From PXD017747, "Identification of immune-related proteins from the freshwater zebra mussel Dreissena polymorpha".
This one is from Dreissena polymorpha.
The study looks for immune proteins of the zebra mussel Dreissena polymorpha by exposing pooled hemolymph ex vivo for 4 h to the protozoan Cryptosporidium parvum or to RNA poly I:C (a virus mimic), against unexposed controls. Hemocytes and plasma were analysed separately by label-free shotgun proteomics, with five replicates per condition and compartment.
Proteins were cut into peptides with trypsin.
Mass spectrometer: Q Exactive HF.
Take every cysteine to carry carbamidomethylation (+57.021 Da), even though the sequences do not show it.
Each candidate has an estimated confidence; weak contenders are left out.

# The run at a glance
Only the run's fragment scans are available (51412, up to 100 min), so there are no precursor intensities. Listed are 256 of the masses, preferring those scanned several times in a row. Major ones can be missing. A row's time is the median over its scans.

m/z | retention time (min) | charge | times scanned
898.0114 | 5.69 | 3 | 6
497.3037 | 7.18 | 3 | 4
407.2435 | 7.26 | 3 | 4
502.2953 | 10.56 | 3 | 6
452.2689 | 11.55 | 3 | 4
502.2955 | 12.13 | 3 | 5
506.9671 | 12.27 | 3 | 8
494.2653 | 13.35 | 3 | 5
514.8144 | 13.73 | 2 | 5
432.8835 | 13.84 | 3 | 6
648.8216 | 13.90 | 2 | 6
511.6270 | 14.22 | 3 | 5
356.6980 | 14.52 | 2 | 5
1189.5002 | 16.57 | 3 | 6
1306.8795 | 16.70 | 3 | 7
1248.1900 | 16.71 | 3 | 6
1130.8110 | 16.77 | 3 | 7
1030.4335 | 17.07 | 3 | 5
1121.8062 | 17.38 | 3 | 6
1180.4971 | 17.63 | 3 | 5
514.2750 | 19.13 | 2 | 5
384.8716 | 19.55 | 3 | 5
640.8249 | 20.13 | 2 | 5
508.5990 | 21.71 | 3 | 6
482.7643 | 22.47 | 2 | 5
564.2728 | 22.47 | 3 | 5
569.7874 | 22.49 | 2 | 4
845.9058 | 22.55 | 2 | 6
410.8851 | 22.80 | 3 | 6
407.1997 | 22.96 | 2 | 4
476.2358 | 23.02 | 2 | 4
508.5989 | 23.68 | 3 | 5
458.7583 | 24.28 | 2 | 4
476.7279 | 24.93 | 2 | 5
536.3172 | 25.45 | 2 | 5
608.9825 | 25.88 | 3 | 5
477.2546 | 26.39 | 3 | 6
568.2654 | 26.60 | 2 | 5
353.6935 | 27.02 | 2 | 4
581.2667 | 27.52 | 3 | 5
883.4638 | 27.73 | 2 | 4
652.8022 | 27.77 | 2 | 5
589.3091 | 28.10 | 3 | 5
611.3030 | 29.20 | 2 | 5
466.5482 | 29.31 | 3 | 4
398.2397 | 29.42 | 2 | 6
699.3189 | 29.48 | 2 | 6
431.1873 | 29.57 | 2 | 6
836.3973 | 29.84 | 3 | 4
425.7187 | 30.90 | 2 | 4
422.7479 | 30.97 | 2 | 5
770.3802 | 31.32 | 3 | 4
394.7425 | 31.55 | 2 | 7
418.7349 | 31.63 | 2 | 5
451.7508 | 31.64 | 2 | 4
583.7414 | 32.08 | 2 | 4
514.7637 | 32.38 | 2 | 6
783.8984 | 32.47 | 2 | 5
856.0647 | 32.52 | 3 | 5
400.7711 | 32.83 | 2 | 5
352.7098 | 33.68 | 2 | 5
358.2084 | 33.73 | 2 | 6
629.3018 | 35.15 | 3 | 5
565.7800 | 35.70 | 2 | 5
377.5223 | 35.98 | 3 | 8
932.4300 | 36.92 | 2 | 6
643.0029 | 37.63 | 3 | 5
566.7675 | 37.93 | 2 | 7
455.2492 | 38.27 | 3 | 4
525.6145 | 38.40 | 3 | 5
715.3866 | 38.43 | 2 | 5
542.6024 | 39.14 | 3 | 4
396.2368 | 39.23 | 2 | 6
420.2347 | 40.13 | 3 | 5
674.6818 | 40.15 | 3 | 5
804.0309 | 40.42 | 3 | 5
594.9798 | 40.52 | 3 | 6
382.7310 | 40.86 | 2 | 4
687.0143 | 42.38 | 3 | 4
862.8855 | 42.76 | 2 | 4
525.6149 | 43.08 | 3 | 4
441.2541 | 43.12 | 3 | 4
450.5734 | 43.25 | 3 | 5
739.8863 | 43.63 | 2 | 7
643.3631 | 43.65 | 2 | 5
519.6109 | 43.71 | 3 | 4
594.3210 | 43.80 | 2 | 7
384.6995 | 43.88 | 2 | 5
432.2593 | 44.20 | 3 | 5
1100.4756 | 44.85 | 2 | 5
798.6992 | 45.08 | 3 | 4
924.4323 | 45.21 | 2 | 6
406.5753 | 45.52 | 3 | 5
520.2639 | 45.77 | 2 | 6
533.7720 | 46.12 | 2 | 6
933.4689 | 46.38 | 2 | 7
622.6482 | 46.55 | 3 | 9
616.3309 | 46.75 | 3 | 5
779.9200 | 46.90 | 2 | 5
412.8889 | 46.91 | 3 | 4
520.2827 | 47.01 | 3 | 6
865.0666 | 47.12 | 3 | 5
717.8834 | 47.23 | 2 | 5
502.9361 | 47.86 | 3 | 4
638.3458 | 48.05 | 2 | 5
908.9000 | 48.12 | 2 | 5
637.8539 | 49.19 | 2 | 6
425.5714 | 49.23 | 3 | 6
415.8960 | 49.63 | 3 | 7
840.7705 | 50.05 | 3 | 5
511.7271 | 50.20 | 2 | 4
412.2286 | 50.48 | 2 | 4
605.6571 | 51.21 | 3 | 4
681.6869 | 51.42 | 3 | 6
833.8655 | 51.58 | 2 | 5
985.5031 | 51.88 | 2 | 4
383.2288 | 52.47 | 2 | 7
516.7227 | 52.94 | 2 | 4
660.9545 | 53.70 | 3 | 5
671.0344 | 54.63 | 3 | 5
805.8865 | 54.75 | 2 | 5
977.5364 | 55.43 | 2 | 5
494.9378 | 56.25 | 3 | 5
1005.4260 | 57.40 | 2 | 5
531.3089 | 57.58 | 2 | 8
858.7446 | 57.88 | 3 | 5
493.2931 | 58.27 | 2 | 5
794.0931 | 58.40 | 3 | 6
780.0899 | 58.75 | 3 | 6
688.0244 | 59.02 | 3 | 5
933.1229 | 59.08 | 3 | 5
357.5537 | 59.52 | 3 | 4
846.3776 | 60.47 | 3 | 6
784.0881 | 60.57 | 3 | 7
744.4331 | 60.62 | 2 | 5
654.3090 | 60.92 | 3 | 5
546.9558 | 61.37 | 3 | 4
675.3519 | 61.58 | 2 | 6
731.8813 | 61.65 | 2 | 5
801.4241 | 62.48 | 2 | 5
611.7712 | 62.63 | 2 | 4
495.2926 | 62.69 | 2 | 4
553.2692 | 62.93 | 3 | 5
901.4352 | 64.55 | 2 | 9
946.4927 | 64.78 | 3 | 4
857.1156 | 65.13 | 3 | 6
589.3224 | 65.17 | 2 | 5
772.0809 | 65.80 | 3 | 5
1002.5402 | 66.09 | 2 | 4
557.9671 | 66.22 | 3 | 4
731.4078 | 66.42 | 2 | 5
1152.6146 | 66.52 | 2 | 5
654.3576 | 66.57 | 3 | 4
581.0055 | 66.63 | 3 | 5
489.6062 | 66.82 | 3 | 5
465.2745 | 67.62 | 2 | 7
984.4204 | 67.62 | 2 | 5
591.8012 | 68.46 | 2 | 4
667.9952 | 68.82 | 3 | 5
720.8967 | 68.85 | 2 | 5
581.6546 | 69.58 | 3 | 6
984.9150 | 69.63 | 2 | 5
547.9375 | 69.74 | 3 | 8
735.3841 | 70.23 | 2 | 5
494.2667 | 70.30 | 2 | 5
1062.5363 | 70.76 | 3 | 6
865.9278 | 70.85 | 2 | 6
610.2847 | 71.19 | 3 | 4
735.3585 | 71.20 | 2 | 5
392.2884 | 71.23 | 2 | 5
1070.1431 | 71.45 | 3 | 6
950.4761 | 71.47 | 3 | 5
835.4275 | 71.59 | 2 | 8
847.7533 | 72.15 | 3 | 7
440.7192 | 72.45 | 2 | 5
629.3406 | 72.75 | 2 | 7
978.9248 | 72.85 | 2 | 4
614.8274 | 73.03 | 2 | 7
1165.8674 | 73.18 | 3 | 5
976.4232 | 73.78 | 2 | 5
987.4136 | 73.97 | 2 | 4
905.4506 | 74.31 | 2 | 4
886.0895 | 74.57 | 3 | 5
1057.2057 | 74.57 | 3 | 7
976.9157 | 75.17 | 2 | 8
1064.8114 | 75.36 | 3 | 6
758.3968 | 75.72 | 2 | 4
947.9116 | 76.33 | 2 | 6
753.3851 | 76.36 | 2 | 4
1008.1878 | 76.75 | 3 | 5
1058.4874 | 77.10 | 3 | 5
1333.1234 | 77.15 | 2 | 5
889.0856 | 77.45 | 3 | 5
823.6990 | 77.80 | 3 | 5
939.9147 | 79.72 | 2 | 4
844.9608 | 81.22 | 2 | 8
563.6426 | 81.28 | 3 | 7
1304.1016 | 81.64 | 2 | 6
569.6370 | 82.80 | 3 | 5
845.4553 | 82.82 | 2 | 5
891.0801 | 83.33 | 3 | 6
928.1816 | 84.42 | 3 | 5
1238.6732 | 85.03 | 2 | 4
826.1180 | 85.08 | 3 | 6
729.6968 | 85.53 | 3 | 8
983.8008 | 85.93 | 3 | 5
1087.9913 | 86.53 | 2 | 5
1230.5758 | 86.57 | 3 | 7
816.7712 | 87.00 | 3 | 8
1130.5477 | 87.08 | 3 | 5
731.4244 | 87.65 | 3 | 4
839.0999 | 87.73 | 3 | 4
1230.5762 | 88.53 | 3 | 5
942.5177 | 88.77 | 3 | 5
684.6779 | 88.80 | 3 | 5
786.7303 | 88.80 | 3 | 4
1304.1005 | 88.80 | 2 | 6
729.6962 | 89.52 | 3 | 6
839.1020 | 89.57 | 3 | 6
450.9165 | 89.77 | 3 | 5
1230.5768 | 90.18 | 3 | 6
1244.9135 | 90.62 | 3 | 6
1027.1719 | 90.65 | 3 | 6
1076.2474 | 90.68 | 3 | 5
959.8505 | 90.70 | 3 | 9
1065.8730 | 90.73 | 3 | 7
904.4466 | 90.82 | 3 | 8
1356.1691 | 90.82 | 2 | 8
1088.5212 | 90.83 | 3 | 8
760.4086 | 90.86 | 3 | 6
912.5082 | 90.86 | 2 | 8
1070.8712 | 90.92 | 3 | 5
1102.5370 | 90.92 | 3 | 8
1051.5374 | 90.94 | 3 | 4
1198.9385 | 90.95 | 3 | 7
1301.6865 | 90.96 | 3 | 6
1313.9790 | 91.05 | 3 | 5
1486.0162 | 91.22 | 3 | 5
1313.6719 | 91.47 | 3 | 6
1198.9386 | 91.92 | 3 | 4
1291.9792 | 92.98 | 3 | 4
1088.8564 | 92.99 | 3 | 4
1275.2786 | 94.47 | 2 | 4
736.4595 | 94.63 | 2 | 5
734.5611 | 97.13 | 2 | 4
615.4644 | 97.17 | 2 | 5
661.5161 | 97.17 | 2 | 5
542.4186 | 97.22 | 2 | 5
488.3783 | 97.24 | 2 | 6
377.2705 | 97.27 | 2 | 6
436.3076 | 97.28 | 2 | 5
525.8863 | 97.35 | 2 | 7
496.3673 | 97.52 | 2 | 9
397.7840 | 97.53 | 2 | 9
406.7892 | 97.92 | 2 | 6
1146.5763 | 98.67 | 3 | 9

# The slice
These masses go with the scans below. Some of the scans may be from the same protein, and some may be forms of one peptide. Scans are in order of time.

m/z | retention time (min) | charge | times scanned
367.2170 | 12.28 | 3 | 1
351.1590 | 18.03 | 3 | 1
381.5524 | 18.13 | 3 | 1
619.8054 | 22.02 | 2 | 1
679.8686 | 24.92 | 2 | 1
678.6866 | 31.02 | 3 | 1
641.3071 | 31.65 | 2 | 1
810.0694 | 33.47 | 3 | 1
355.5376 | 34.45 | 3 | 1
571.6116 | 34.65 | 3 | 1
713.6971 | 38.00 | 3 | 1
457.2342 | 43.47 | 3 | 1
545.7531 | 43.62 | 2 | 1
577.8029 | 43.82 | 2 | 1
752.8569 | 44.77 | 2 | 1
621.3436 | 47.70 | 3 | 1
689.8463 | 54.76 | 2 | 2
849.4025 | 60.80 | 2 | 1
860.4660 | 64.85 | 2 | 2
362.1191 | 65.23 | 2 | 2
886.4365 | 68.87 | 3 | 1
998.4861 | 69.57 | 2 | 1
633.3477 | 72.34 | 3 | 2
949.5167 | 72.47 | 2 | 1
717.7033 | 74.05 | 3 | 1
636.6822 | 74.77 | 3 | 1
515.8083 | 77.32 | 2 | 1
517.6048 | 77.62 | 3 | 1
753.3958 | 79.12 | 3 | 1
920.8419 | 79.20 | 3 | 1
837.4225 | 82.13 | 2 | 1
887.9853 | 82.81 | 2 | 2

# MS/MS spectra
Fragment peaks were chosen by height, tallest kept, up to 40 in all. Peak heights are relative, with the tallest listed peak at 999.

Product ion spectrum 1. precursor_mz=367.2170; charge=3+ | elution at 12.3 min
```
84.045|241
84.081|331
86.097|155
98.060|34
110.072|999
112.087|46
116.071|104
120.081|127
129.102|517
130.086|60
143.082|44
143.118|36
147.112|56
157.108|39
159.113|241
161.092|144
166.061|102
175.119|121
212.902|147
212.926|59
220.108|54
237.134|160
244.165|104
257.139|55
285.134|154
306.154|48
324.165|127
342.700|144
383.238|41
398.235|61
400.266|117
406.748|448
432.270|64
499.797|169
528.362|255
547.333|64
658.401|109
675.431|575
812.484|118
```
Assigned peaks: y1 (147.112), y2 (244.165), y3 (400.266), y4 (528.362), y5 (675.431), y6 (812.484), y6 2+ (406.748), y8 2+ (499.797), y1-H2O (129.102), y1-NH3 (130.086), y3-NH3 (383.238), y5-NH3 (658.401), y6-NH3 2+ (398.235), a2 (161.092), internal-VH (237.134), internal-HF-CO (257.139), internal-HF (285.134), internal-SVH-H2O (306.154), internal-SVH (324.165), internal-FKR (432.270), imm(K-NH3) (84.081), imm(H) (110.072), imm(R-NH3) (112.087), imm(F) (120.081)
Leading candidate: TSVHFKRPK (almost certain)
Protein: Large ribosomal subunit protein uL23 N-terminal domain-containing protein (DPMN_178957, A0A9D4EG16)

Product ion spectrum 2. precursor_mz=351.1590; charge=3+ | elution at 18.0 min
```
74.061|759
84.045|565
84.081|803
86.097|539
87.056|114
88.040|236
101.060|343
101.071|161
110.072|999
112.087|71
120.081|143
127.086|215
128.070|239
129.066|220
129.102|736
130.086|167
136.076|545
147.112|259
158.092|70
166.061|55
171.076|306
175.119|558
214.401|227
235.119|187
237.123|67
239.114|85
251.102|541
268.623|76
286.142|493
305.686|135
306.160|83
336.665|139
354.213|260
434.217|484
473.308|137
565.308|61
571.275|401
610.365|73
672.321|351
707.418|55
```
Assigned peaks: y1 (175.119), y2 (306.160), y3 (434.217), y4 (571.275), y4 2+ (286.142), y5 (672.321), y5 2+ (336.665), y1-NH3 (158.092), a1 (74.061), internal-TH (239.114), imm(Q-NH3) (84.045), imm(D) (88.040), imm(Q) (101.071), imm(H) (110.072), imm(R-NH3) (112.087), imm(Y) (136.076)
Leading candidate: TDYTHQMR (almost certain)
Protein: AB hydrolase-1 domain-containing protein (DPMN_170270, A0A9D4IEF1)

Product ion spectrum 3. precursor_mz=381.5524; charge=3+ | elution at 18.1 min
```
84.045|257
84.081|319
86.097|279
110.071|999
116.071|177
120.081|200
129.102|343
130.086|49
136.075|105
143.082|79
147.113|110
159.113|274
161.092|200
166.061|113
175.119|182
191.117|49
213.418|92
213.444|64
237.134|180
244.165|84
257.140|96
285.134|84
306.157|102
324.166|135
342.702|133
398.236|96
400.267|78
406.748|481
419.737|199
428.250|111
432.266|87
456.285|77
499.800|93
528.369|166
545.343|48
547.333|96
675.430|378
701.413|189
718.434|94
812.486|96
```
Assigned peaks: no ion series assigned
Leading candidate: no confident match

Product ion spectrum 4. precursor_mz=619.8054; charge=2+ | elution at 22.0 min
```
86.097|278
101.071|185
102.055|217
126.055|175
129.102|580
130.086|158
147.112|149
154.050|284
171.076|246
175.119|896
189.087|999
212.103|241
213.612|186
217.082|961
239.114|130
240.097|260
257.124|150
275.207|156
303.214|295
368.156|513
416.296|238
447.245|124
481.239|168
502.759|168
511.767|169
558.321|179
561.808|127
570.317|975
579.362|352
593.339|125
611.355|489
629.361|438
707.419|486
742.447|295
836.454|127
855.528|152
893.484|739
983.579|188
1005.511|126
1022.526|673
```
Assigned peaks: y1 (175.119), y2 (303.214), y3 (416.296), y4 (579.362), y5 (707.419), y6 (836.454), y7 (893.484), y7 2+ (447.245), y8 (1022.526), y8 2+ (511.767), b2 (217.082), y8-H2O 2+ (502.759), a2 (189.087), imm(L/I) (86.097), imm(Q) (101.071), imm(E) (102.055)
Leading candidate: SEEGEQYIKR (almost certain)
Protein: Protein sleepless (DPMN_131817, A0A9D4JBI7)

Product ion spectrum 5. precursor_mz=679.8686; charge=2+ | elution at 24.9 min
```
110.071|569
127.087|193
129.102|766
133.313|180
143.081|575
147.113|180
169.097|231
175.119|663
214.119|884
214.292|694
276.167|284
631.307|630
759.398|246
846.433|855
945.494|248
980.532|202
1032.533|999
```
Assigned peaks: y1 (175.119), y2 (276.167), y5 (631.307), y6 (759.398), y7 (846.433), y8 (945.494), y9 (1032.533), b2 (143.081), b3 (214.119)
Leading candidate: AAALSVSKPEETR (almost certain)
Protein: tRNA-binding domain-containing protein (DPMN_060387, A0A9D4C5N4)

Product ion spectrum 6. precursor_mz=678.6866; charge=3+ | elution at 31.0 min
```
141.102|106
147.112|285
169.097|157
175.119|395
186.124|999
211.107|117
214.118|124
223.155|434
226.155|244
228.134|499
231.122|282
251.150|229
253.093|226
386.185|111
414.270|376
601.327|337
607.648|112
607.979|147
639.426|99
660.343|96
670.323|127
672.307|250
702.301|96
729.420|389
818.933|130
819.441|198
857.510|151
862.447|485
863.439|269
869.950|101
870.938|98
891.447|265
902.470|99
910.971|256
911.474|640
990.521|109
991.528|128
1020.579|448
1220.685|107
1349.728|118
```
Assigned peaks: y1 (175.119), y3 2+ (186.124), y5 (601.327), y6 (729.420), y7 (857.510), y8 (1020.579), y10 (1220.685), y11 (1349.728), y14 2+ (818.933), y15 2+ (862.447), y16 2+ (910.971), y16 3+ (607.648), b2 (214.118), y16-NH3 2+ (902.470), y16 3+ iso1 (607.979), y14 2+ iso1 (819.441)
Leading candidate: NVPSGTEETVYKKTEVPR (almost certain)
Protein: LEM domain-containing protein (DPMN_122197, A0A9D4GS33)

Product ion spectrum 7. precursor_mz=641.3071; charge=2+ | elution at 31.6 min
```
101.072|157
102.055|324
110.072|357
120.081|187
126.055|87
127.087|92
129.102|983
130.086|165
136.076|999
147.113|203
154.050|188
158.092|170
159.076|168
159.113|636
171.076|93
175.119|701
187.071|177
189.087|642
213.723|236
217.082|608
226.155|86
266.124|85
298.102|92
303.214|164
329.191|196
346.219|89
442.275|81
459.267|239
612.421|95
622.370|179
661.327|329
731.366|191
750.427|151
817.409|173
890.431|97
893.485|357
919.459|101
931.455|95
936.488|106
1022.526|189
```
Compared with scan 4, this peptide measures about 43.00 Da heavier. Recurring here: that scan's b2 and y1. Shifted by that mass: that scan's y2 to 346.219, y4 to 622.370, y5 to 750.427, y7 to 936.488.
Assigned peaks: y1 (175.119), y2 (346.219), y4 (622.370), y5 (750.427), y7 (936.488), b2 (217.082), y1-NH3 (158.092), y2-NH3 (329.191), y3-NH3 (442.275), y7-NH3 (919.459), a2 (189.087), imm(Q) (101.072), imm(E) (102.055), imm(Y) (136.076)
Leading candidate: SEEGEQYIK[Carbamyl]R (highly likely)
Protein: Protein sleepless (DPMN_131817, A0A9D4JBI7)

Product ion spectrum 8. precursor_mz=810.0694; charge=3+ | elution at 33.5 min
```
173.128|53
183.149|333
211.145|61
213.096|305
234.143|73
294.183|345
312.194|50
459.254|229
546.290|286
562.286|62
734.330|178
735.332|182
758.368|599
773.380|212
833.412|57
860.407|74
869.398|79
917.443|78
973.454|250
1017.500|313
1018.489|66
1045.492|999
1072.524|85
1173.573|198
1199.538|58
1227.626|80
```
Assigned peaks: y2 (234.143), y4 (459.254), y5 (546.290), y7 (758.368), y9 (973.454), y10 (1072.524), y11 (1173.573), b7 (773.380), b8 (860.407), b9 (917.443), b10 (1045.492), y8-NH3 (869.398), a10 (1017.500), internal-PI-CO (183.149), internal-PI (211.145), internal-PIT-H2O (294.183), internal-PIT (312.194)
Leading candidate: AIRETSDSGQPITVSQPDSPQSK (almost certain)
Protein: Iron-sulfur cluster transfer protein NUBPL (DPMN_152002, A0A9D4FJK8)

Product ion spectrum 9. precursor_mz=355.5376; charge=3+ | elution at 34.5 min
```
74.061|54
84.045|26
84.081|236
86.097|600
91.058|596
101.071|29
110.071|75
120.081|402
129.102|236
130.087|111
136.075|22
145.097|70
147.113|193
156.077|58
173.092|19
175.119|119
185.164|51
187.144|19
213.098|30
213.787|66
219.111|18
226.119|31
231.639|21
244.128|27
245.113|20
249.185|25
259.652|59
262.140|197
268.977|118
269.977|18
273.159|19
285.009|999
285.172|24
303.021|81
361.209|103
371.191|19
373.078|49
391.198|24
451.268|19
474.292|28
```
Assigned peaks: y1 (147.113), y1 2+ (74.061), y2 (262.140), y3 (361.209), y4 (474.292), b3 (391.198), y1-H2O (129.102), y1-NH3 (130.087), y2-H2O (244.128), y2-NH3 (245.113), imm(K-NH3) (84.081), imm(L/I) (86.097), imm(F) (120.081)
Leading candidate: FKDVTLVDK (highly likely)
Protein: serine--tRNA ligase (DPMN_004336, A0A9D4MSH3)

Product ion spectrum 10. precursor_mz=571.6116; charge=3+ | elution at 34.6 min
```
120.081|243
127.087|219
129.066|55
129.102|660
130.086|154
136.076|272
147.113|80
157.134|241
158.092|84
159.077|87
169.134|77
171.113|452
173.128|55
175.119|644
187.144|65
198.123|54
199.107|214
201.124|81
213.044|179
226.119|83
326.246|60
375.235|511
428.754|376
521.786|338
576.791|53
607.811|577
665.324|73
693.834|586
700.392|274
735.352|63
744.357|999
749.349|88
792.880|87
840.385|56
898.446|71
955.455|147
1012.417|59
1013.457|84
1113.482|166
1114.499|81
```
Assigned peaks: y1 (175.119), y3 (375.235), y6 (700.392), y7 2+ (428.754), y9 2+ (521.786), y11 2+ (607.811), y12 2+ (665.324), y13 2+ (693.834), y14 2+ (744.357), y15 2+ (792.880), b2 (129.066), b3 (226.119), y1-NH3 (158.092), y14-H2O 2+ (735.352), a3 (198.123), internal-TG (159.077), internal-PT-CO (171.113), internal-IS-CO (173.128), internal-PT (199.107), internal-IS (201.124)
Leading candidate: GAPTGDGDADRPIDISR (almost certain)
Protein: tRNA-binding domain-containing protein (DPMN_060387, A0A9D4C5N4)

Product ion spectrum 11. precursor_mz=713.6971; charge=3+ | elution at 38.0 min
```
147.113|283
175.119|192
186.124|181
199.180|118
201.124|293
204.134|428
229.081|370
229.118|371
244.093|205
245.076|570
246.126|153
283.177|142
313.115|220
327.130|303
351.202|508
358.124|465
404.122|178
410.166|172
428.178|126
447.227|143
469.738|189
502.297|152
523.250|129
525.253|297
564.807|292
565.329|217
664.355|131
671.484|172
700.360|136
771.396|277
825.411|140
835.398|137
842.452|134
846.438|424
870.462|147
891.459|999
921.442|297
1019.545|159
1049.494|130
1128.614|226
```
Assigned peaks: y1 (147.113), y2 (204.134), y3 (351.202), y5 (565.329), y9 (891.459), y10 (1019.545), b2 (229.081), b3 (358.124), b8 (921.442), b9 (1049.494), b9 2+ (525.253), y2-H2O (186.124), internal-EV-CO (201.124), internal-EV (229.118), internal-DE (245.076), internal-KPG (283.177), internal-PGGD (327.130), internal-PGGDT (428.178)
Leading candidate: [Acetyl]-ADEVKQAHQAKPGGDTIFGK (almost certain)
Protein: HIT domain-containing protein (DPMN_033274, A0A9D4M5F1)

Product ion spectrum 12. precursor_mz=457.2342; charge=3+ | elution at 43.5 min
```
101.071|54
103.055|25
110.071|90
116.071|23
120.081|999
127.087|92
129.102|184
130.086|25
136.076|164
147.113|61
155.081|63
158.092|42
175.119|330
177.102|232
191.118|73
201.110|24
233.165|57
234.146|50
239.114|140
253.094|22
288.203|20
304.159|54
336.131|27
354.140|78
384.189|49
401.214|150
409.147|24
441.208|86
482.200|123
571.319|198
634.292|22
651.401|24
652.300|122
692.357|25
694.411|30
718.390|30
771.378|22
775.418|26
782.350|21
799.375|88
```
Assigned peaks: y1 (175.119), y2 (304.159), y3 (401.214), y3 2+ (201.110), y5 (571.319), y6 (718.390), y7 (775.418), b2 (239.114), b3 (354.140), b4 (482.200), b6 (652.300), b7 (799.375), y1-NH3 (158.092), y3-NH3 (384.189), y4-NH3 (441.208), b3-H2O (336.131), b6-H2O (634.292), b7-NH3 (782.350), a7 (771.378), internal-GP-CO (127.087), internal-GP (155.081), internal-HD (253.094), imm(Q) (101.071), imm(H) (110.071), imm(F) (120.081)
Leading candidate: THDQLGFIGPER (almost certain)
Protein: Upf1 domain-containing protein (DPMN_112561, A0A9D4KFW3)

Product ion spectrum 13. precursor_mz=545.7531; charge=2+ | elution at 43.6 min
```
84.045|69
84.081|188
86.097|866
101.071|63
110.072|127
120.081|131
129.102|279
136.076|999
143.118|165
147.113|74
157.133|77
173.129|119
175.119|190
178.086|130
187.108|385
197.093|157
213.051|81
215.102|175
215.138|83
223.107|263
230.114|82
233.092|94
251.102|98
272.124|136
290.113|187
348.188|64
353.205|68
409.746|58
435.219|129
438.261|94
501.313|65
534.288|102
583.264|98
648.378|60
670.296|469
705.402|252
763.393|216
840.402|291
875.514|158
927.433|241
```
Assigned peaks: y1 (175.119), y4 (583.264), y5 (670.296), y7 (840.402), y8 (927.433), b2 (251.102), b2-H2O (233.092), b3-H2O (290.113), a2 (223.107), imm(L/I) (86.097), imm(F) (120.081), imm(Y) (136.076)
Leading candidate: YSGISTCFR (almost certain)
Protein: serine--tRNA ligase (DPMN_004336, A0A9D4MSH3)

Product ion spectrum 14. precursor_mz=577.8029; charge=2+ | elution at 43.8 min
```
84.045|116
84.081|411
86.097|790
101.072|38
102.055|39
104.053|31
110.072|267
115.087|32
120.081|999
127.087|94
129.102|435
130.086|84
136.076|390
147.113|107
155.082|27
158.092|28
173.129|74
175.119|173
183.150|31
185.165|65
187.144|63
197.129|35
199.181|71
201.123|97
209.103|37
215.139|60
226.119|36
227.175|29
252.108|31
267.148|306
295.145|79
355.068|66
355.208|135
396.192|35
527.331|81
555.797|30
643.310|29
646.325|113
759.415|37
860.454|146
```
Assigned peaks: y1 (147.113), y3 (355.208), y5 (646.325), y6 (759.415), y7 (860.454), b2 (295.145), b3 (396.192), y1-H2O (129.102), y1-NH3 (130.086), y2-NH3 (201.123), a2 (267.148), internal-TL-CO (187.144), internal-TL-H2O (197.129), internal-HA (209.103), internal-TL (215.139), imm(Q-NH3) (84.045), imm(K-NH3) (84.081), imm(L/I) (86.097), imm(Q) (101.072), imm(H) (110.072), imm(F) (120.081), imm(Y) (136.076)
Leading candidate: FFTLYQHAK (almost certain)
Protein: AB hydrolase-1 domain-containing protein (DPMN_170270, A0A9D4IEF1)

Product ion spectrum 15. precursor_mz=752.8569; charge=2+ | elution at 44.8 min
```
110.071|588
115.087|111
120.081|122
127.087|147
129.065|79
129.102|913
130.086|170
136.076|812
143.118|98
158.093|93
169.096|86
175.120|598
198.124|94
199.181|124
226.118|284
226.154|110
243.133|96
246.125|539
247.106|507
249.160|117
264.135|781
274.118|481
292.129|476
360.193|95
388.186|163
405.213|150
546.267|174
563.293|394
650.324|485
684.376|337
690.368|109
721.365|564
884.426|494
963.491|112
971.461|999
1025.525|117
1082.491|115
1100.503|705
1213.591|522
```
Assigned peaks: y1 (175.120), y4 (563.293), y5 (650.324), y6 (721.365), y7 (884.426), y8 (971.461), y9 (1100.503), y10 (1213.591), b2 (292.129), b3 (405.213), y1-NH3 (158.093), y4-NH3 (546.267), y9-H2O (1082.491), b2-H2O (274.118), b3-NH3 (388.186), a2 (264.135), internal-PQ-CO (198.124), internal-PQ (226.118), internal-IE (243.133), imm(Y) (136.076)
Leading candidate: QYIESYASPQYR (almost certain)
Protein: Uncharacterized protein (DPMN_080554, A0A9D3YR33)

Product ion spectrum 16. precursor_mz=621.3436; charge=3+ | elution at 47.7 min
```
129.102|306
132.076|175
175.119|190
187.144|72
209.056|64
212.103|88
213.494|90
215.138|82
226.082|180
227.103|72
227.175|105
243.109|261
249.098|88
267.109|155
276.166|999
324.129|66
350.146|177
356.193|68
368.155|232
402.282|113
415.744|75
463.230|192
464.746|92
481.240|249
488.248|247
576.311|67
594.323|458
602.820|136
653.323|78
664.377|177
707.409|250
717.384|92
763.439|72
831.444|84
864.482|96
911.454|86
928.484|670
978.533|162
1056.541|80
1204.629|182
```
Assigned peaks: y1 (175.119), y2 (276.166), y4 (488.248), y6 (717.384), y8 (928.484), y8 2+ (464.746), y9 (1056.541), b2 (267.109), b3 (368.155), b4 (481.240), b5 (594.323), b6 (707.409), y8-NH3 (911.454), b2-H2O (249.098), b3-H2O (350.146), b4-H2O (463.230), b5-H2O (576.311), internal-TI-CO (187.144), internal-PN (212.103), internal-TI (215.138), internal-IL (227.175), internal-PNTKPD (653.323)
Leading candidate: [Acetyl]-SHTILLVQPNTKPDTR (almost certain)
Protein: Enhancer of rudimentary homolog (DPMN_101622, A0A9D4R8H9)

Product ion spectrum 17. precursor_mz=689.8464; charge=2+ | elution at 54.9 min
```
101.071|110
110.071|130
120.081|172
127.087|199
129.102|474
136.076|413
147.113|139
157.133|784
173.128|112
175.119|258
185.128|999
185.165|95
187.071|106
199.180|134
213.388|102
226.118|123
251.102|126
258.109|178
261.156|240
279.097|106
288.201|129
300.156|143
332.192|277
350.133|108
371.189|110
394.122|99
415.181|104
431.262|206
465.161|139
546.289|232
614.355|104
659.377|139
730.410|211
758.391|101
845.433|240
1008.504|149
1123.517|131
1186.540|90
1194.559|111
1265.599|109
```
Assigned peaks: y1 (147.113), y2 (261.156), y3 (332.192), y4 (431.262), y5 (546.289), y6 (659.377), y7 (730.410), y8 (845.433), y9 (1008.504), y10 (1123.517), y11 (1194.559), y12 (1265.599), b2 (185.128), b4 (371.189), y1-H2O (129.102), a2 (157.133), internal-AD (187.071), internal-DY-CO (251.102), internal-AAD (258.109), internal-DY (279.097), internal-DAL (300.156), internal-ADY (350.133), internal-DYD (394.122), internal-DALD (415.181), internal-ADYD (465.161), imm(Y) (136.076)
Leading candidate: LAADYDALDVANK (almost certain)
Protein: Large ribosomal subunit protein uL23 N-terminal domain-containing protein (DPMN_178957, A0A9D4EG16)

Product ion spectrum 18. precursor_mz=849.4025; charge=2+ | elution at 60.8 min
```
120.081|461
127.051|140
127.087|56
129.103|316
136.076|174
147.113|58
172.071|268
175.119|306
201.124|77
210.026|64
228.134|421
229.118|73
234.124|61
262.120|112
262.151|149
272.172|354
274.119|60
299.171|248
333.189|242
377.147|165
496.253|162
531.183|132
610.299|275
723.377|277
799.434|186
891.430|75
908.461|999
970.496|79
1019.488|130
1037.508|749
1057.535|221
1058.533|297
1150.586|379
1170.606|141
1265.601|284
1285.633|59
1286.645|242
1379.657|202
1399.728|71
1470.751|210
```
Assigned peaks: y1 (175.119), y2 (262.151), y3 (333.189), y4 (496.253), y5 (610.299), y6 (723.377), y8 (908.461), y9 (1037.508), y10 (1150.586), y11 (1265.601), y12 (1379.657), b2 (172.071), y8-NH3 (891.430), y9-H2O (1019.488), b5-NH3 (531.183), internal-DL-CO (201.124), internal-LN (228.134), internal-DL (229.118), internal-NF-CO (234.124), internal-NF (262.120), internal-GQL (299.171), internal-FND (377.147), imm(F) (120.081), imm(Y) (136.076)
Leading candidate: GNFNDLEGQLNYASR (highly likely)
Protein: Choline/carnitine acyltransferase domain-containing protein (DPMN_151398, A0A9D4J2X4)

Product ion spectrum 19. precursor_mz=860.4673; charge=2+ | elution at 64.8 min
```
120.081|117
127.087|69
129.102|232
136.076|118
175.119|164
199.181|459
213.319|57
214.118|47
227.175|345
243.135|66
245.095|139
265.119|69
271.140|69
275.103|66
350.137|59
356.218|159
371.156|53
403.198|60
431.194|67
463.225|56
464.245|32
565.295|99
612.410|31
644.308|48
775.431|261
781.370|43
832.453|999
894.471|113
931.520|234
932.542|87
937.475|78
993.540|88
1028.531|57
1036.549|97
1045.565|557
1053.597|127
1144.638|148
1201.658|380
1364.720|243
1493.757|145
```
Assigned peaks: y1 (175.119), y4 (464.245), y5 (565.295), y7 (775.431), y8 (832.453), y9 (931.520), y10 (1045.565), y11 (1144.638), y12 (1201.658), y13 (1364.720), y14 (1493.757), b2 (227.175), b3 (356.218), y10-NH3 (1028.531), a2 (199.181), internal-VN (214.118), internal-IE (243.135), internal-GVN (271.140), internal-EYG (350.137), imm(Y) (136.076)
Leading candidate: LIEYGVNVGPITSTTR (almost certain)
Protein: LEM domain-containing protein (DPMN_122197, A0A9D4GS33)

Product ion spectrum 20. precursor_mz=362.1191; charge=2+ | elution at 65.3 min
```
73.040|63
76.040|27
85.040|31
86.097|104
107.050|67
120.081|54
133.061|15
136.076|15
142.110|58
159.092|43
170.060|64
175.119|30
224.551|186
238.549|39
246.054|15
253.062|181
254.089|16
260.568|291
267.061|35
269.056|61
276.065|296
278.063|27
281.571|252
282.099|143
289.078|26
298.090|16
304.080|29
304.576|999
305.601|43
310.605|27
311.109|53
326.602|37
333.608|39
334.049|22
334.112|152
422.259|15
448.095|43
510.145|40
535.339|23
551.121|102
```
Assigned peaks: no ion series assigned
Leading candidate: no reliable match

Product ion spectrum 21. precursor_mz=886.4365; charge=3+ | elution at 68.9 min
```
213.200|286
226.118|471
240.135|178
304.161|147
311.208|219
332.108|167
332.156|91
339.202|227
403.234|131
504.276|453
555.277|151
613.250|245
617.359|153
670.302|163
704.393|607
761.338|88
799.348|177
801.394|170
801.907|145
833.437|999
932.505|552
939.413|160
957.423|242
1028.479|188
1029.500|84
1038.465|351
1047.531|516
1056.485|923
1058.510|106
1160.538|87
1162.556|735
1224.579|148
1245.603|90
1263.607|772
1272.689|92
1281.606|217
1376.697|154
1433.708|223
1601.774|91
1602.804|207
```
Assigned peaks: y2 (304.161), y3 (403.234), y4 (504.276), y5 (617.359), y6 (704.393), y7 (833.437), y8 (932.505), y9 (1047.531), y10 (1162.556), y11 (1263.607), y12 (1376.697), y13 (1433.708), y15 (1601.774), y15 2+ (801.394), b9 (957.423), b10 (1056.485), b12 (1224.579), b13 (1281.606), y11-H2O (1245.603), b2-H2O (240.135), b9-H2O (939.413), b10-H2O (1038.465), internal-PAG (226.118), internal-TDD (332.108), internal-PAGL (339.202), internal-PAGLTD (555.277), internal-PVGEDD (613.250)
Leading candidate: KEPVGEDDSVPAGLTDDVESITVER (highly likely)
Protein: serine--tRNA ligase (DPMN_004336, A0A9D4MSH3)

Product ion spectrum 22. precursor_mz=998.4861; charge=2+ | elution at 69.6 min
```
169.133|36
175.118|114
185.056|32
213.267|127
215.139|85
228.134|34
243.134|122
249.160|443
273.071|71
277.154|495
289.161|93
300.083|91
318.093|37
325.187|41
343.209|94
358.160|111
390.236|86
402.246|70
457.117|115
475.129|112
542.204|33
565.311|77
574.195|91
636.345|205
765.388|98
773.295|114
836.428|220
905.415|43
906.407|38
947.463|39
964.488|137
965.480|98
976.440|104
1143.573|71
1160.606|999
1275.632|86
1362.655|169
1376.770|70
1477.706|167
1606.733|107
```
Assigned peaks: y1 (175.118), y2 (289.161), y3 (402.246), y4 (565.311), y5 (636.345), y6 (765.388), y7 (836.428), y8 (964.488), y10 (1160.606), y11 (1275.632), y12 (1362.655), y13 (1477.706), y14 (1606.733), b2 (277.154), b3 (390.236), y8-NH3 (947.463), y10-NH3 (1143.573), a2 (249.160), internal-LE-CO (215.139), internal-VQ (228.134), internal-LE (243.134), internal-DSD-H2O (300.083), internal-DSD (318.093), internal-PVQ (325.187), internal-LED (358.160)
Leading candidate: LYLEDSDPVQAEAYINR (almost certain)
Protein: COP9 signalosome complex subunit 4 (DPMN_027047, A0A9D4LSC8)

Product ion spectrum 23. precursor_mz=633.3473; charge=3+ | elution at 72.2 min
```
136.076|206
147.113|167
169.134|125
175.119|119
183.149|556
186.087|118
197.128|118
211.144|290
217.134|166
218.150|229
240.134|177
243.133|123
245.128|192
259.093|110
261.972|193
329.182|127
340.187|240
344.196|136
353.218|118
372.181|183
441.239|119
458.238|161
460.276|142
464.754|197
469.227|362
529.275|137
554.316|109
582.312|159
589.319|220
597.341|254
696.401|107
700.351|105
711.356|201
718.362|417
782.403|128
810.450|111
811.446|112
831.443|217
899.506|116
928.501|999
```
Assigned peaks: y1 (147.113), y2 (218.150), y4 (460.276), y5 (589.319), y6 (718.362), y7 (831.443), y8 (928.501), y8 2+ (464.754), b8 (899.506), y3-H2O (329.182), y6-H2O (700.351), b2-H2O (240.134), b3-H2O (353.218), b5-H2O (597.341), b6-H2O (696.401), b7-H2O (810.450), internal-LP-CO (183.149), internal-NA (186.087), internal-LP (211.144), internal-PF-CO (217.134), internal-IE (243.133), internal-PF (245.128), internal-EE (259.093), internal-PIE (340.187), internal-PFV (344.196), internal-PFVN (458.238), internal-PIEE (469.227), internal-PFVNA (529.275), internal-PIEEL (582.312), internal-PIEELE (711.356), b7-H2O iso1 (811.446)
Leading candidate: EKLPFVNAAPIEELEAK (almost certain)
Protein: serine--tRNA ligase (DPMN_004336, A0A9D4MSH3)

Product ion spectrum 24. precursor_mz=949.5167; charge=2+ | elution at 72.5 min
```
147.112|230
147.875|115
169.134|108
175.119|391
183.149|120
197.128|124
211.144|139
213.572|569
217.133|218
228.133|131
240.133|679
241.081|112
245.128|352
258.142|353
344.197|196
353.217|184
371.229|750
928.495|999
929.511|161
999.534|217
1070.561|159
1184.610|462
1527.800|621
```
Assigned peaks: y1 (147.112), y8 (928.495), y9 (999.534), y10 (1070.561), y11 (1184.610), y14 (1527.800), b2 (258.142), b3 (371.229), b2-H2O (240.133), b3-H2O (353.217), internal-LP-CO (183.149), internal-LP (211.144), internal-PF-CO (217.133), internal-PF (245.128), internal-PFV (344.197)
Leading candidate: EKLPFVNAAPIEELEAK (highly likely)
Protein: serine--tRNA ligase (DPMN_004336, A0A9D4MSH3)

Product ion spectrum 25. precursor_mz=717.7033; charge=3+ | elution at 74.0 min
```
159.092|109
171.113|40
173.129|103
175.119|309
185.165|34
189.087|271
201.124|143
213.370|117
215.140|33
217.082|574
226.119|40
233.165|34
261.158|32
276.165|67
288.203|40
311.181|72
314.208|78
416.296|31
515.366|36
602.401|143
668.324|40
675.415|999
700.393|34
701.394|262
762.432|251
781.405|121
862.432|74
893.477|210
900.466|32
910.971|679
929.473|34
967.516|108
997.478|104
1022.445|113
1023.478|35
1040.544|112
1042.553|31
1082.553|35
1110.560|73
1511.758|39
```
Assigned peaks: y1 (175.119), y3 (416.296), y4 (515.366), y5 (602.401), y6 (762.432), y7 (893.477), y8 (1040.544), y14 2+ (862.432), y15 2+ (910.971), y16 2+ (967.516), b2 (217.082), b9 (997.478), b10 (1110.560), a2 (189.087), internal-LF-CO (233.165), internal-LF (261.158), internal-PGR (311.181)
Leading candidate: SELPGRPMELFMCSVLKR with an M+1 precursor (almost certain)
Protein: small monomeric GTPase (DPMN_032545, A0A9D4M4X2)

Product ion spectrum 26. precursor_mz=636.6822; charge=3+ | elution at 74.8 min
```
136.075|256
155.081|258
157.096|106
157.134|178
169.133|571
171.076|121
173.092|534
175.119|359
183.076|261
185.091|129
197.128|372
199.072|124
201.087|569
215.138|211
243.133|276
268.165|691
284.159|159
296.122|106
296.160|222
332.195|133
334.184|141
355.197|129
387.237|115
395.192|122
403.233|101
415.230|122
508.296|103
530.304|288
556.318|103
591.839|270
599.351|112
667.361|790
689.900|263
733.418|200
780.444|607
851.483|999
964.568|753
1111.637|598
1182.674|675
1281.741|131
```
Assigned peaks: y1 (175.119), y4 (530.304), y5 (667.361), y5 2+ (334.184), y6 (780.444), y7 (851.483), y8 (964.568), y9 (1111.637), y9 2+ (556.318), y10 (1182.674), y10 2+ (591.839), y11 (1281.741), y12 2+ (689.900), y13 2+ (733.418), b2 (201.087), b2-H2O (183.076), b3-H2O (296.160), a2 (173.092), internal-SP-CO (157.096), internal-PV-CO (169.133), internal-SP (185.091), internal-PV (197.128), internal-IE-CO (215.138), internal-IE (243.133), internal-PVA (268.165), internal-SPV (284.159), internal-AFL (332.195), internal-SPVA (355.197), internal-AFLA (403.233), internal-PVAF (415.230), internal-PVAFLA (599.351)
Leading candidate: EAIESPVAFLALHNQIR (almost certain)
Protein: Upf1 domain-containing protein (DPMN_112561, A0A9D4KFW3)

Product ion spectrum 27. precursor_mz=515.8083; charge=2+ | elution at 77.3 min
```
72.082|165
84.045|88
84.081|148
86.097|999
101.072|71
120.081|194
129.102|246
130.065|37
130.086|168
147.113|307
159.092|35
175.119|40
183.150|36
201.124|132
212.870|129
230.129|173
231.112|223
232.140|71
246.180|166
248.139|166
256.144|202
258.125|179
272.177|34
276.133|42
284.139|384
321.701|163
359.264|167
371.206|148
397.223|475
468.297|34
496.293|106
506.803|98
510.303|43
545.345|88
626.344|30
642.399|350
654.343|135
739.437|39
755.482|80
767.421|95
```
Assigned peaks: y1 (147.113), y2 (246.180), y3 (359.264), y4 (545.345), y5 (642.399), y5 2+ (321.701), y6 (755.482), b2 (276.133), y1-H2O (129.102), y1-NH3 (130.086), b2-H2O (258.125), b3-H2O (371.206), b5-H2O (654.343), b6-H2O (767.421), a1 (101.072), a2 (248.139), precursor-H2O 2+ (506.803), internal-PW-CO (256.144), internal-PW (284.139), internal-LPW (397.223), internal-PWLV (496.293), internal-LPWL (510.303), imm(V) (72.082), imm(Q-NH3) (84.045), imm(K-NH3) (84.081), imm(L/I) (86.097), imm(F) (120.081), imm(W) (159.092)
Leading candidate: QFLPWLVK (almost certain)
Protein: Upf1 domain-containing protein (DPMN_112561, A0A9D4KFW3)

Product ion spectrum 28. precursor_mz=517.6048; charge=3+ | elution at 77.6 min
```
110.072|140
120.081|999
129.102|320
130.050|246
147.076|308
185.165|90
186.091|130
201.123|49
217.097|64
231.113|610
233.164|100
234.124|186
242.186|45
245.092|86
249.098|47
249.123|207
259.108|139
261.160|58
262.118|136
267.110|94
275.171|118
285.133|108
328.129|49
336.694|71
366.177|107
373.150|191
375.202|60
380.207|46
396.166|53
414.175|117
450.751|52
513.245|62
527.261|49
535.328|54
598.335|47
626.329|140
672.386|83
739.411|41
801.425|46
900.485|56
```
Assigned peaks: y1 (147.076), y2 (275.171), y4 (535.328), y5 (672.386), y5 2+ (336.694), y6 (801.425), y7 (900.485), y7 2+ (450.751), y1-NH3 (130.050), b2-H2O (259.108), b3-H2O (373.150), a2 (249.123), internal-FL-CO (233.164), internal-FN-CO (234.124), internal-LK (242.186), internal-EH-H2O (249.098), internal-FL (261.160), internal-FN (262.118), internal-EH (267.110), internal-HF (285.133), internal-VEH (366.177), internal-NFL (375.202), internal-EHF-H2O (396.166), internal-EHF (414.175), internal-VEHF (513.245), internal-EHFL (527.261), imm(H) (110.072), imm(F) (120.081)
Leading candidate: EFNFLVEHFLKQ (almost certain)
Protein: AB hydrolase-1 domain-containing protein (DPMN_170270, A0A9D4IEF1)

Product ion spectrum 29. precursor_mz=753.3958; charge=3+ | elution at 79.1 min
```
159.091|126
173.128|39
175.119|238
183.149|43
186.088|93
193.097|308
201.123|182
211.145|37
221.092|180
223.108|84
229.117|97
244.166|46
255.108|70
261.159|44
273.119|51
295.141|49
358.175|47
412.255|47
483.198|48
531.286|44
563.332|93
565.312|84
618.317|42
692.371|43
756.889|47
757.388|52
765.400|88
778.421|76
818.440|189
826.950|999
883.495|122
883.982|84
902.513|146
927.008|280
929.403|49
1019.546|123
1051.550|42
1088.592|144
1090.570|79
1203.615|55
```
Assigned peaks: y1 (175.119), y4 (563.332), y5 (692.371), y7 (902.513), y8 (1088.592), y9 (1203.615), y12 2+ (778.421), y13 2+ (826.950), y14 2+ (883.495), y15 2+ (927.008), y17 2+ (1019.546), b2 (221.092), y13-NH3 2+ (818.440), a2 (193.097), internal-SI-CO (173.128), internal-IP-CO (183.149), internal-GQ (186.088), internal-SI (201.123), internal-IP (211.145), internal-GQS-H2O (255.108), internal-FL (261.159), internal-GQS (273.119), internal-PPVRD (565.312), imm(W) (159.091)
Leading candidate: GYGQSIPPVRDWPLEFLQR (almost certain)
Protein: AB hydrolase-1 domain-containing protein (DPMN_170270, A0A9D4IEF1)

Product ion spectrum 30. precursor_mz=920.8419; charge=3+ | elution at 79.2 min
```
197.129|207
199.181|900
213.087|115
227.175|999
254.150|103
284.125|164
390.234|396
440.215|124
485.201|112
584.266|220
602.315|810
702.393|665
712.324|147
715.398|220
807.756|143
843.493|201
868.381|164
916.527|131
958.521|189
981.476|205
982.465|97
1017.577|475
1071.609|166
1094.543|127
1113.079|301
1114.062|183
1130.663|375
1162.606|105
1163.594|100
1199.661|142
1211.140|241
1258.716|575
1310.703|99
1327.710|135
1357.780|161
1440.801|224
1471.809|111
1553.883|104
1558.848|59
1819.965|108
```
Assigned peaks: y4 (390.234), y6 (602.315), y7 (715.398), y8 (843.493), y9 (958.521), y10 (1071.609), y11 (1199.661), y12 (1327.710), y13 (1440.801), y14 (1553.883), y21 2+ (1113.079), y22 2+ (1162.606), y23 2+ (1211.140), y23 3+ (807.756), b2 (227.175), y12-NH3 (1310.703), a2 (199.181), internal-PV (197.129), internal-PD (213.087), internal-PVG (254.150), internal-PVGGE (440.215)
Leading candidate: LIIPVGGEGENQILQQIDKLPDGSVK (almost certain)
Protein: Protein-L-isoaspartate O-methyltransferase (DPMN_094080, A0A9D4L5F6)

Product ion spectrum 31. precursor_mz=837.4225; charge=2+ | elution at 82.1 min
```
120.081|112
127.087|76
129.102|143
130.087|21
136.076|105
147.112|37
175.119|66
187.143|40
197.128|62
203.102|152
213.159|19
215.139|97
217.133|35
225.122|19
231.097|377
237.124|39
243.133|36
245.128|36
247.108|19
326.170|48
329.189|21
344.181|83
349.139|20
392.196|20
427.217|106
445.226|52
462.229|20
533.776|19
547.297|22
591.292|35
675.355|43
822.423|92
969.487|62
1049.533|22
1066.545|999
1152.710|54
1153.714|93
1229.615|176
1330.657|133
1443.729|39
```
Assigned peaks: y1 (175.119), y3 (329.189), y5 (547.297), y6 (675.355), y7 (822.423), y8 (969.487), y9 (1066.545), y9 2+ (533.776), y10 (1229.615), y11 (1330.657), y12 (1443.729), b2 (231.097), b3 (344.181), b4 (445.226), b3-H2O (326.170), b4-H2O (427.217), a2 (203.102), internal-LT-CO (187.143), internal-LT-H2O (197.128), internal-LT (215.139), internal-PF-CO (217.133), internal-EL-H2O (225.122), internal-EL (243.133), internal-PF (245.128), internal-PFF (392.196), internal-PFFQA (591.292), imm(F) (120.081), imm(Y) (136.076)
Leading candidate: TELTYPFFQAFGPR (almost certain)
Protein: ABC-2 type transporter transmembrane domain-containing protein (DPMN_118707, A0A9D4JRB8)

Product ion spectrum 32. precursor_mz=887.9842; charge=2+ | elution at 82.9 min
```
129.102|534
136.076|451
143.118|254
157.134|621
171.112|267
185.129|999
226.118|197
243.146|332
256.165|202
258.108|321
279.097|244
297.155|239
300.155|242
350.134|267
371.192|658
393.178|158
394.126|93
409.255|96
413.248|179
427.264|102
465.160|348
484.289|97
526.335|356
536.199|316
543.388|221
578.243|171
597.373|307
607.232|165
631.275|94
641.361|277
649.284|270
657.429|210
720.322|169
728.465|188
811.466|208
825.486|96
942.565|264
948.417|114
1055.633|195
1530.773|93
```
Compared with scan 17, the neutral mass is about 396.28 Da heavier. Shared peaks include scan 17's b2 and b4. Shifted by that mass: that scan's y1 to 543.388 (y5 here), y2 to 657.429 (y6 here), y3 to 728.465 (y7 here), y5 to 942.565 (y9 here), y6 to 1055.633 (y10 here).
Assigned peaks: y5 (543.388), y6 (657.429), y7 (728.465), y9 (942.565), y10 (1055.633), b2 (185.129), b3 (256.165), b4 (371.192), b6 (649.284), b7 (720.322), b9 (948.417), b15 (1530.773), b6-H2O (631.275), a2 (157.134), internal-VA-CO (143.118), internal-VA (171.112), internal-NK (243.146), internal-AAD (258.108), internal-DY (279.097), internal-DAL (300.155), internal-ADY (350.134), internal-DYD (394.126), internal-VANK (413.248), internal-ANKI (427.264), internal-ADYD (465.160), imm(Y) (136.076)
Leading candidate: LAADYDALDVANKIGII (almost certain)
Protein: Large ribosomal subunit protein uL23 N-terminal domain-containing protein (DPMN_178957, A0A9D4EG16)

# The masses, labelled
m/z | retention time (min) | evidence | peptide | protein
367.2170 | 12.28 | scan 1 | TSVHFKRPK | Large ribosomal subunit protein uL23 N-terminal domain-containing protein (A0A9D4EG16)
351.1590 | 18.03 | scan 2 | TDYTHQMR | AB hydrolase-1 domain-containing protein (A0A9D4IEF1)
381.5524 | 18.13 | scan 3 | no label | -
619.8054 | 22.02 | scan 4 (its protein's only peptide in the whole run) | SEEGEQYIKR | Protein sleepless (A0A9D4JBI7) (rests on one peptide)
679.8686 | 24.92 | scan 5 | AAALSVSKPEETR | tRNA-binding domain-containing protein (A0A9D4C5N4)
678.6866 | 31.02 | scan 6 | NVPSGTEETVYKKTEVPR | LEM domain-containing protein (A0A9D4GS33)
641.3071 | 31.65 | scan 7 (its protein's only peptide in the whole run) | SEEGEQYIK[Carbamyl]R | Protein sleepless (A0A9D4JBI7) (rests on one peptide)
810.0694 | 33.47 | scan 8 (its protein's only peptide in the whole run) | AIRETSDSGQPITVSQPDSPQSK | Iron-sulfur cluster transfer protein NUBPL (A0A9D4FJK8) (rests on one peptide)
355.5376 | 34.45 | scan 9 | FKDVTLVDK | serine--tRNA ligase (A0A9D4MSH3)
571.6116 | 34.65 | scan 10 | GAPTGDGDADRPIDISR | tRNA-binding domain-containing protein (A0A9D4C5N4)
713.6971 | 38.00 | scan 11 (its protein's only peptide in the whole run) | [Acetyl]-ADEVKQAHQAKPGGDTIFGK | HIT domain-containing protein (A0A9D4M5F1) (rests on one peptide)
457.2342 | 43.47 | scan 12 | THDQLGFIGPER | Upf1 domain-containing protein (A0A9D4KFW3)
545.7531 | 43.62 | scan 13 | YSGISTCFR | serine--tRNA ligase (A0A9D4MSH3)
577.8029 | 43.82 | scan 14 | FFTLYQHAK | AB hydrolase-1 domain-containing protein (A0A9D4IEF1)
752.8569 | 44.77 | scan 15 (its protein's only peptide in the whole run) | QYIESYASPQYR | Uncharacterized protein (A0A9D3YR33) (rests on one peptide)
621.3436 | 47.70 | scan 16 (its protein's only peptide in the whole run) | [Acetyl]-SHTILLVQPNTKPDTR | Enhancer of rudimentary homolog (A0A9D4R8H9) (rests on one peptide)
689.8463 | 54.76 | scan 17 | LAADYDALDVANK | Large ribosomal subunit protein uL23 N-terminal domain-containing protein (A0A9D4EG16)
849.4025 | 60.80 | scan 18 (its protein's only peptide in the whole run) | GNFNDLEGQLNYASR | Choline/carnitine acyltransferase domain-containing protein (A0A9D4J2X4) (rests on one peptide)
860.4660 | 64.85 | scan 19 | LIEYGVNVGPITSTTR | LEM domain-containing protein (A0A9D4GS33)
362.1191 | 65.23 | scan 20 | no label | -
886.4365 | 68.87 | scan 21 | KEPVGEDDSVPAGLTDDVESITVER | serine--tRNA ligase (A0A9D4MSH3)
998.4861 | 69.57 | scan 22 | LYLEDSDPVQAEAYINR | COP9 signalosome complex subunit 4 (A0A9D4LSC8)
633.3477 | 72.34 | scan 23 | EKLPFVNAAPIEELEAK | serine--tRNA ligase (A0A9D4MSH3)
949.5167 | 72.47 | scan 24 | EKLPFVNAAPIEELEAK | serine--tRNA ligase (A0A9D4MSH3)
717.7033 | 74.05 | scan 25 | SELPGRPMELFMCSVLKR with an M+1 precursor | small monomeric GTPase (A0A9D4M4X2)
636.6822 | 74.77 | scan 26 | EAIESPVAFLALHNQIR | Upf1 domain-containing protein (A0A9D4KFW3)
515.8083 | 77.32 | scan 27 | QFLPWLVK | Upf1 domain-containing protein (A0A9D4KFW3)
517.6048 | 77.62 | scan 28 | EFNFLVEHFLKQ | AB hydrolase-1 domain-containing protein (A0A9D4IEF1)
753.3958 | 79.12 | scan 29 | GYGQSIPPVRDWPLEFLQR | AB hydrolase-1 domain-containing protein (A0A9D4IEF1)
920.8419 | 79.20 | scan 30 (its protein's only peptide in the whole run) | LIIPVGGEGENQILQQIDKLPDGSVK | Protein-L-isoaspartate O-methyltransferase (A0A9D4L5F6) (rests on one peptide)
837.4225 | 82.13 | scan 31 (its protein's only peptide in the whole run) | TELTYPFFQAFGPR | ABC-2 type transporter transmembrane domain-containing protein (A0A9D4JRB8) (rests on one peptide)
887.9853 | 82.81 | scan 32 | LAADYDALDVANKIGII | Large ribosomal subunit protein uL23 N-terminal domain-containing protein (A0A9D4EG16)

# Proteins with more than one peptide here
- Scans 1, 17 and 32: 3 peptides of Large ribosomal subunit protein uL23 N-terminal domain-containing protein (DPMN_178957, A0A9D4EG16). These scans cover residues 56-64 and 154-170 of its 170 residues.
- Scans 2, 14, 28 and 29: 4 peptides of AB hydrolase-1 domain-containing protein (DPMN_170270, A0A9D4IEF1). These scans cover residues 34-42, 90-97, 113-131 and 296-307 of its 307 residues.
- Scans 5 and 10: 2 peptides of tRNA-binding domain-containing protein (DPMN_060387, A0A9D4C5N4). These scans cover residues 69-81 and 175-191 of its 349 residues.
- Scans 6 and 19: 2 peptides of LEM domain-containing protein (DPMN_122197, A0A9D4GS33). These scans cover residues 17-32 and 127-144 of its 195 residues.
- Scans 9, 13, 21, 23 and 24: 4 peptides of serine--tRNA ligase (DPMN_004336, A0A9D4MSH3). These scans cover residues 27-35, 71-95, 294-302 and 465-481 of its 515 residues.
- Scans 12, 26 and 27: 3 peptides of Upf1 domain-containing protein (DPMN_112561, A0A9D4KFW3). These scans cover residues 218-225, 531-547 and 941-952 of its 1108 residues.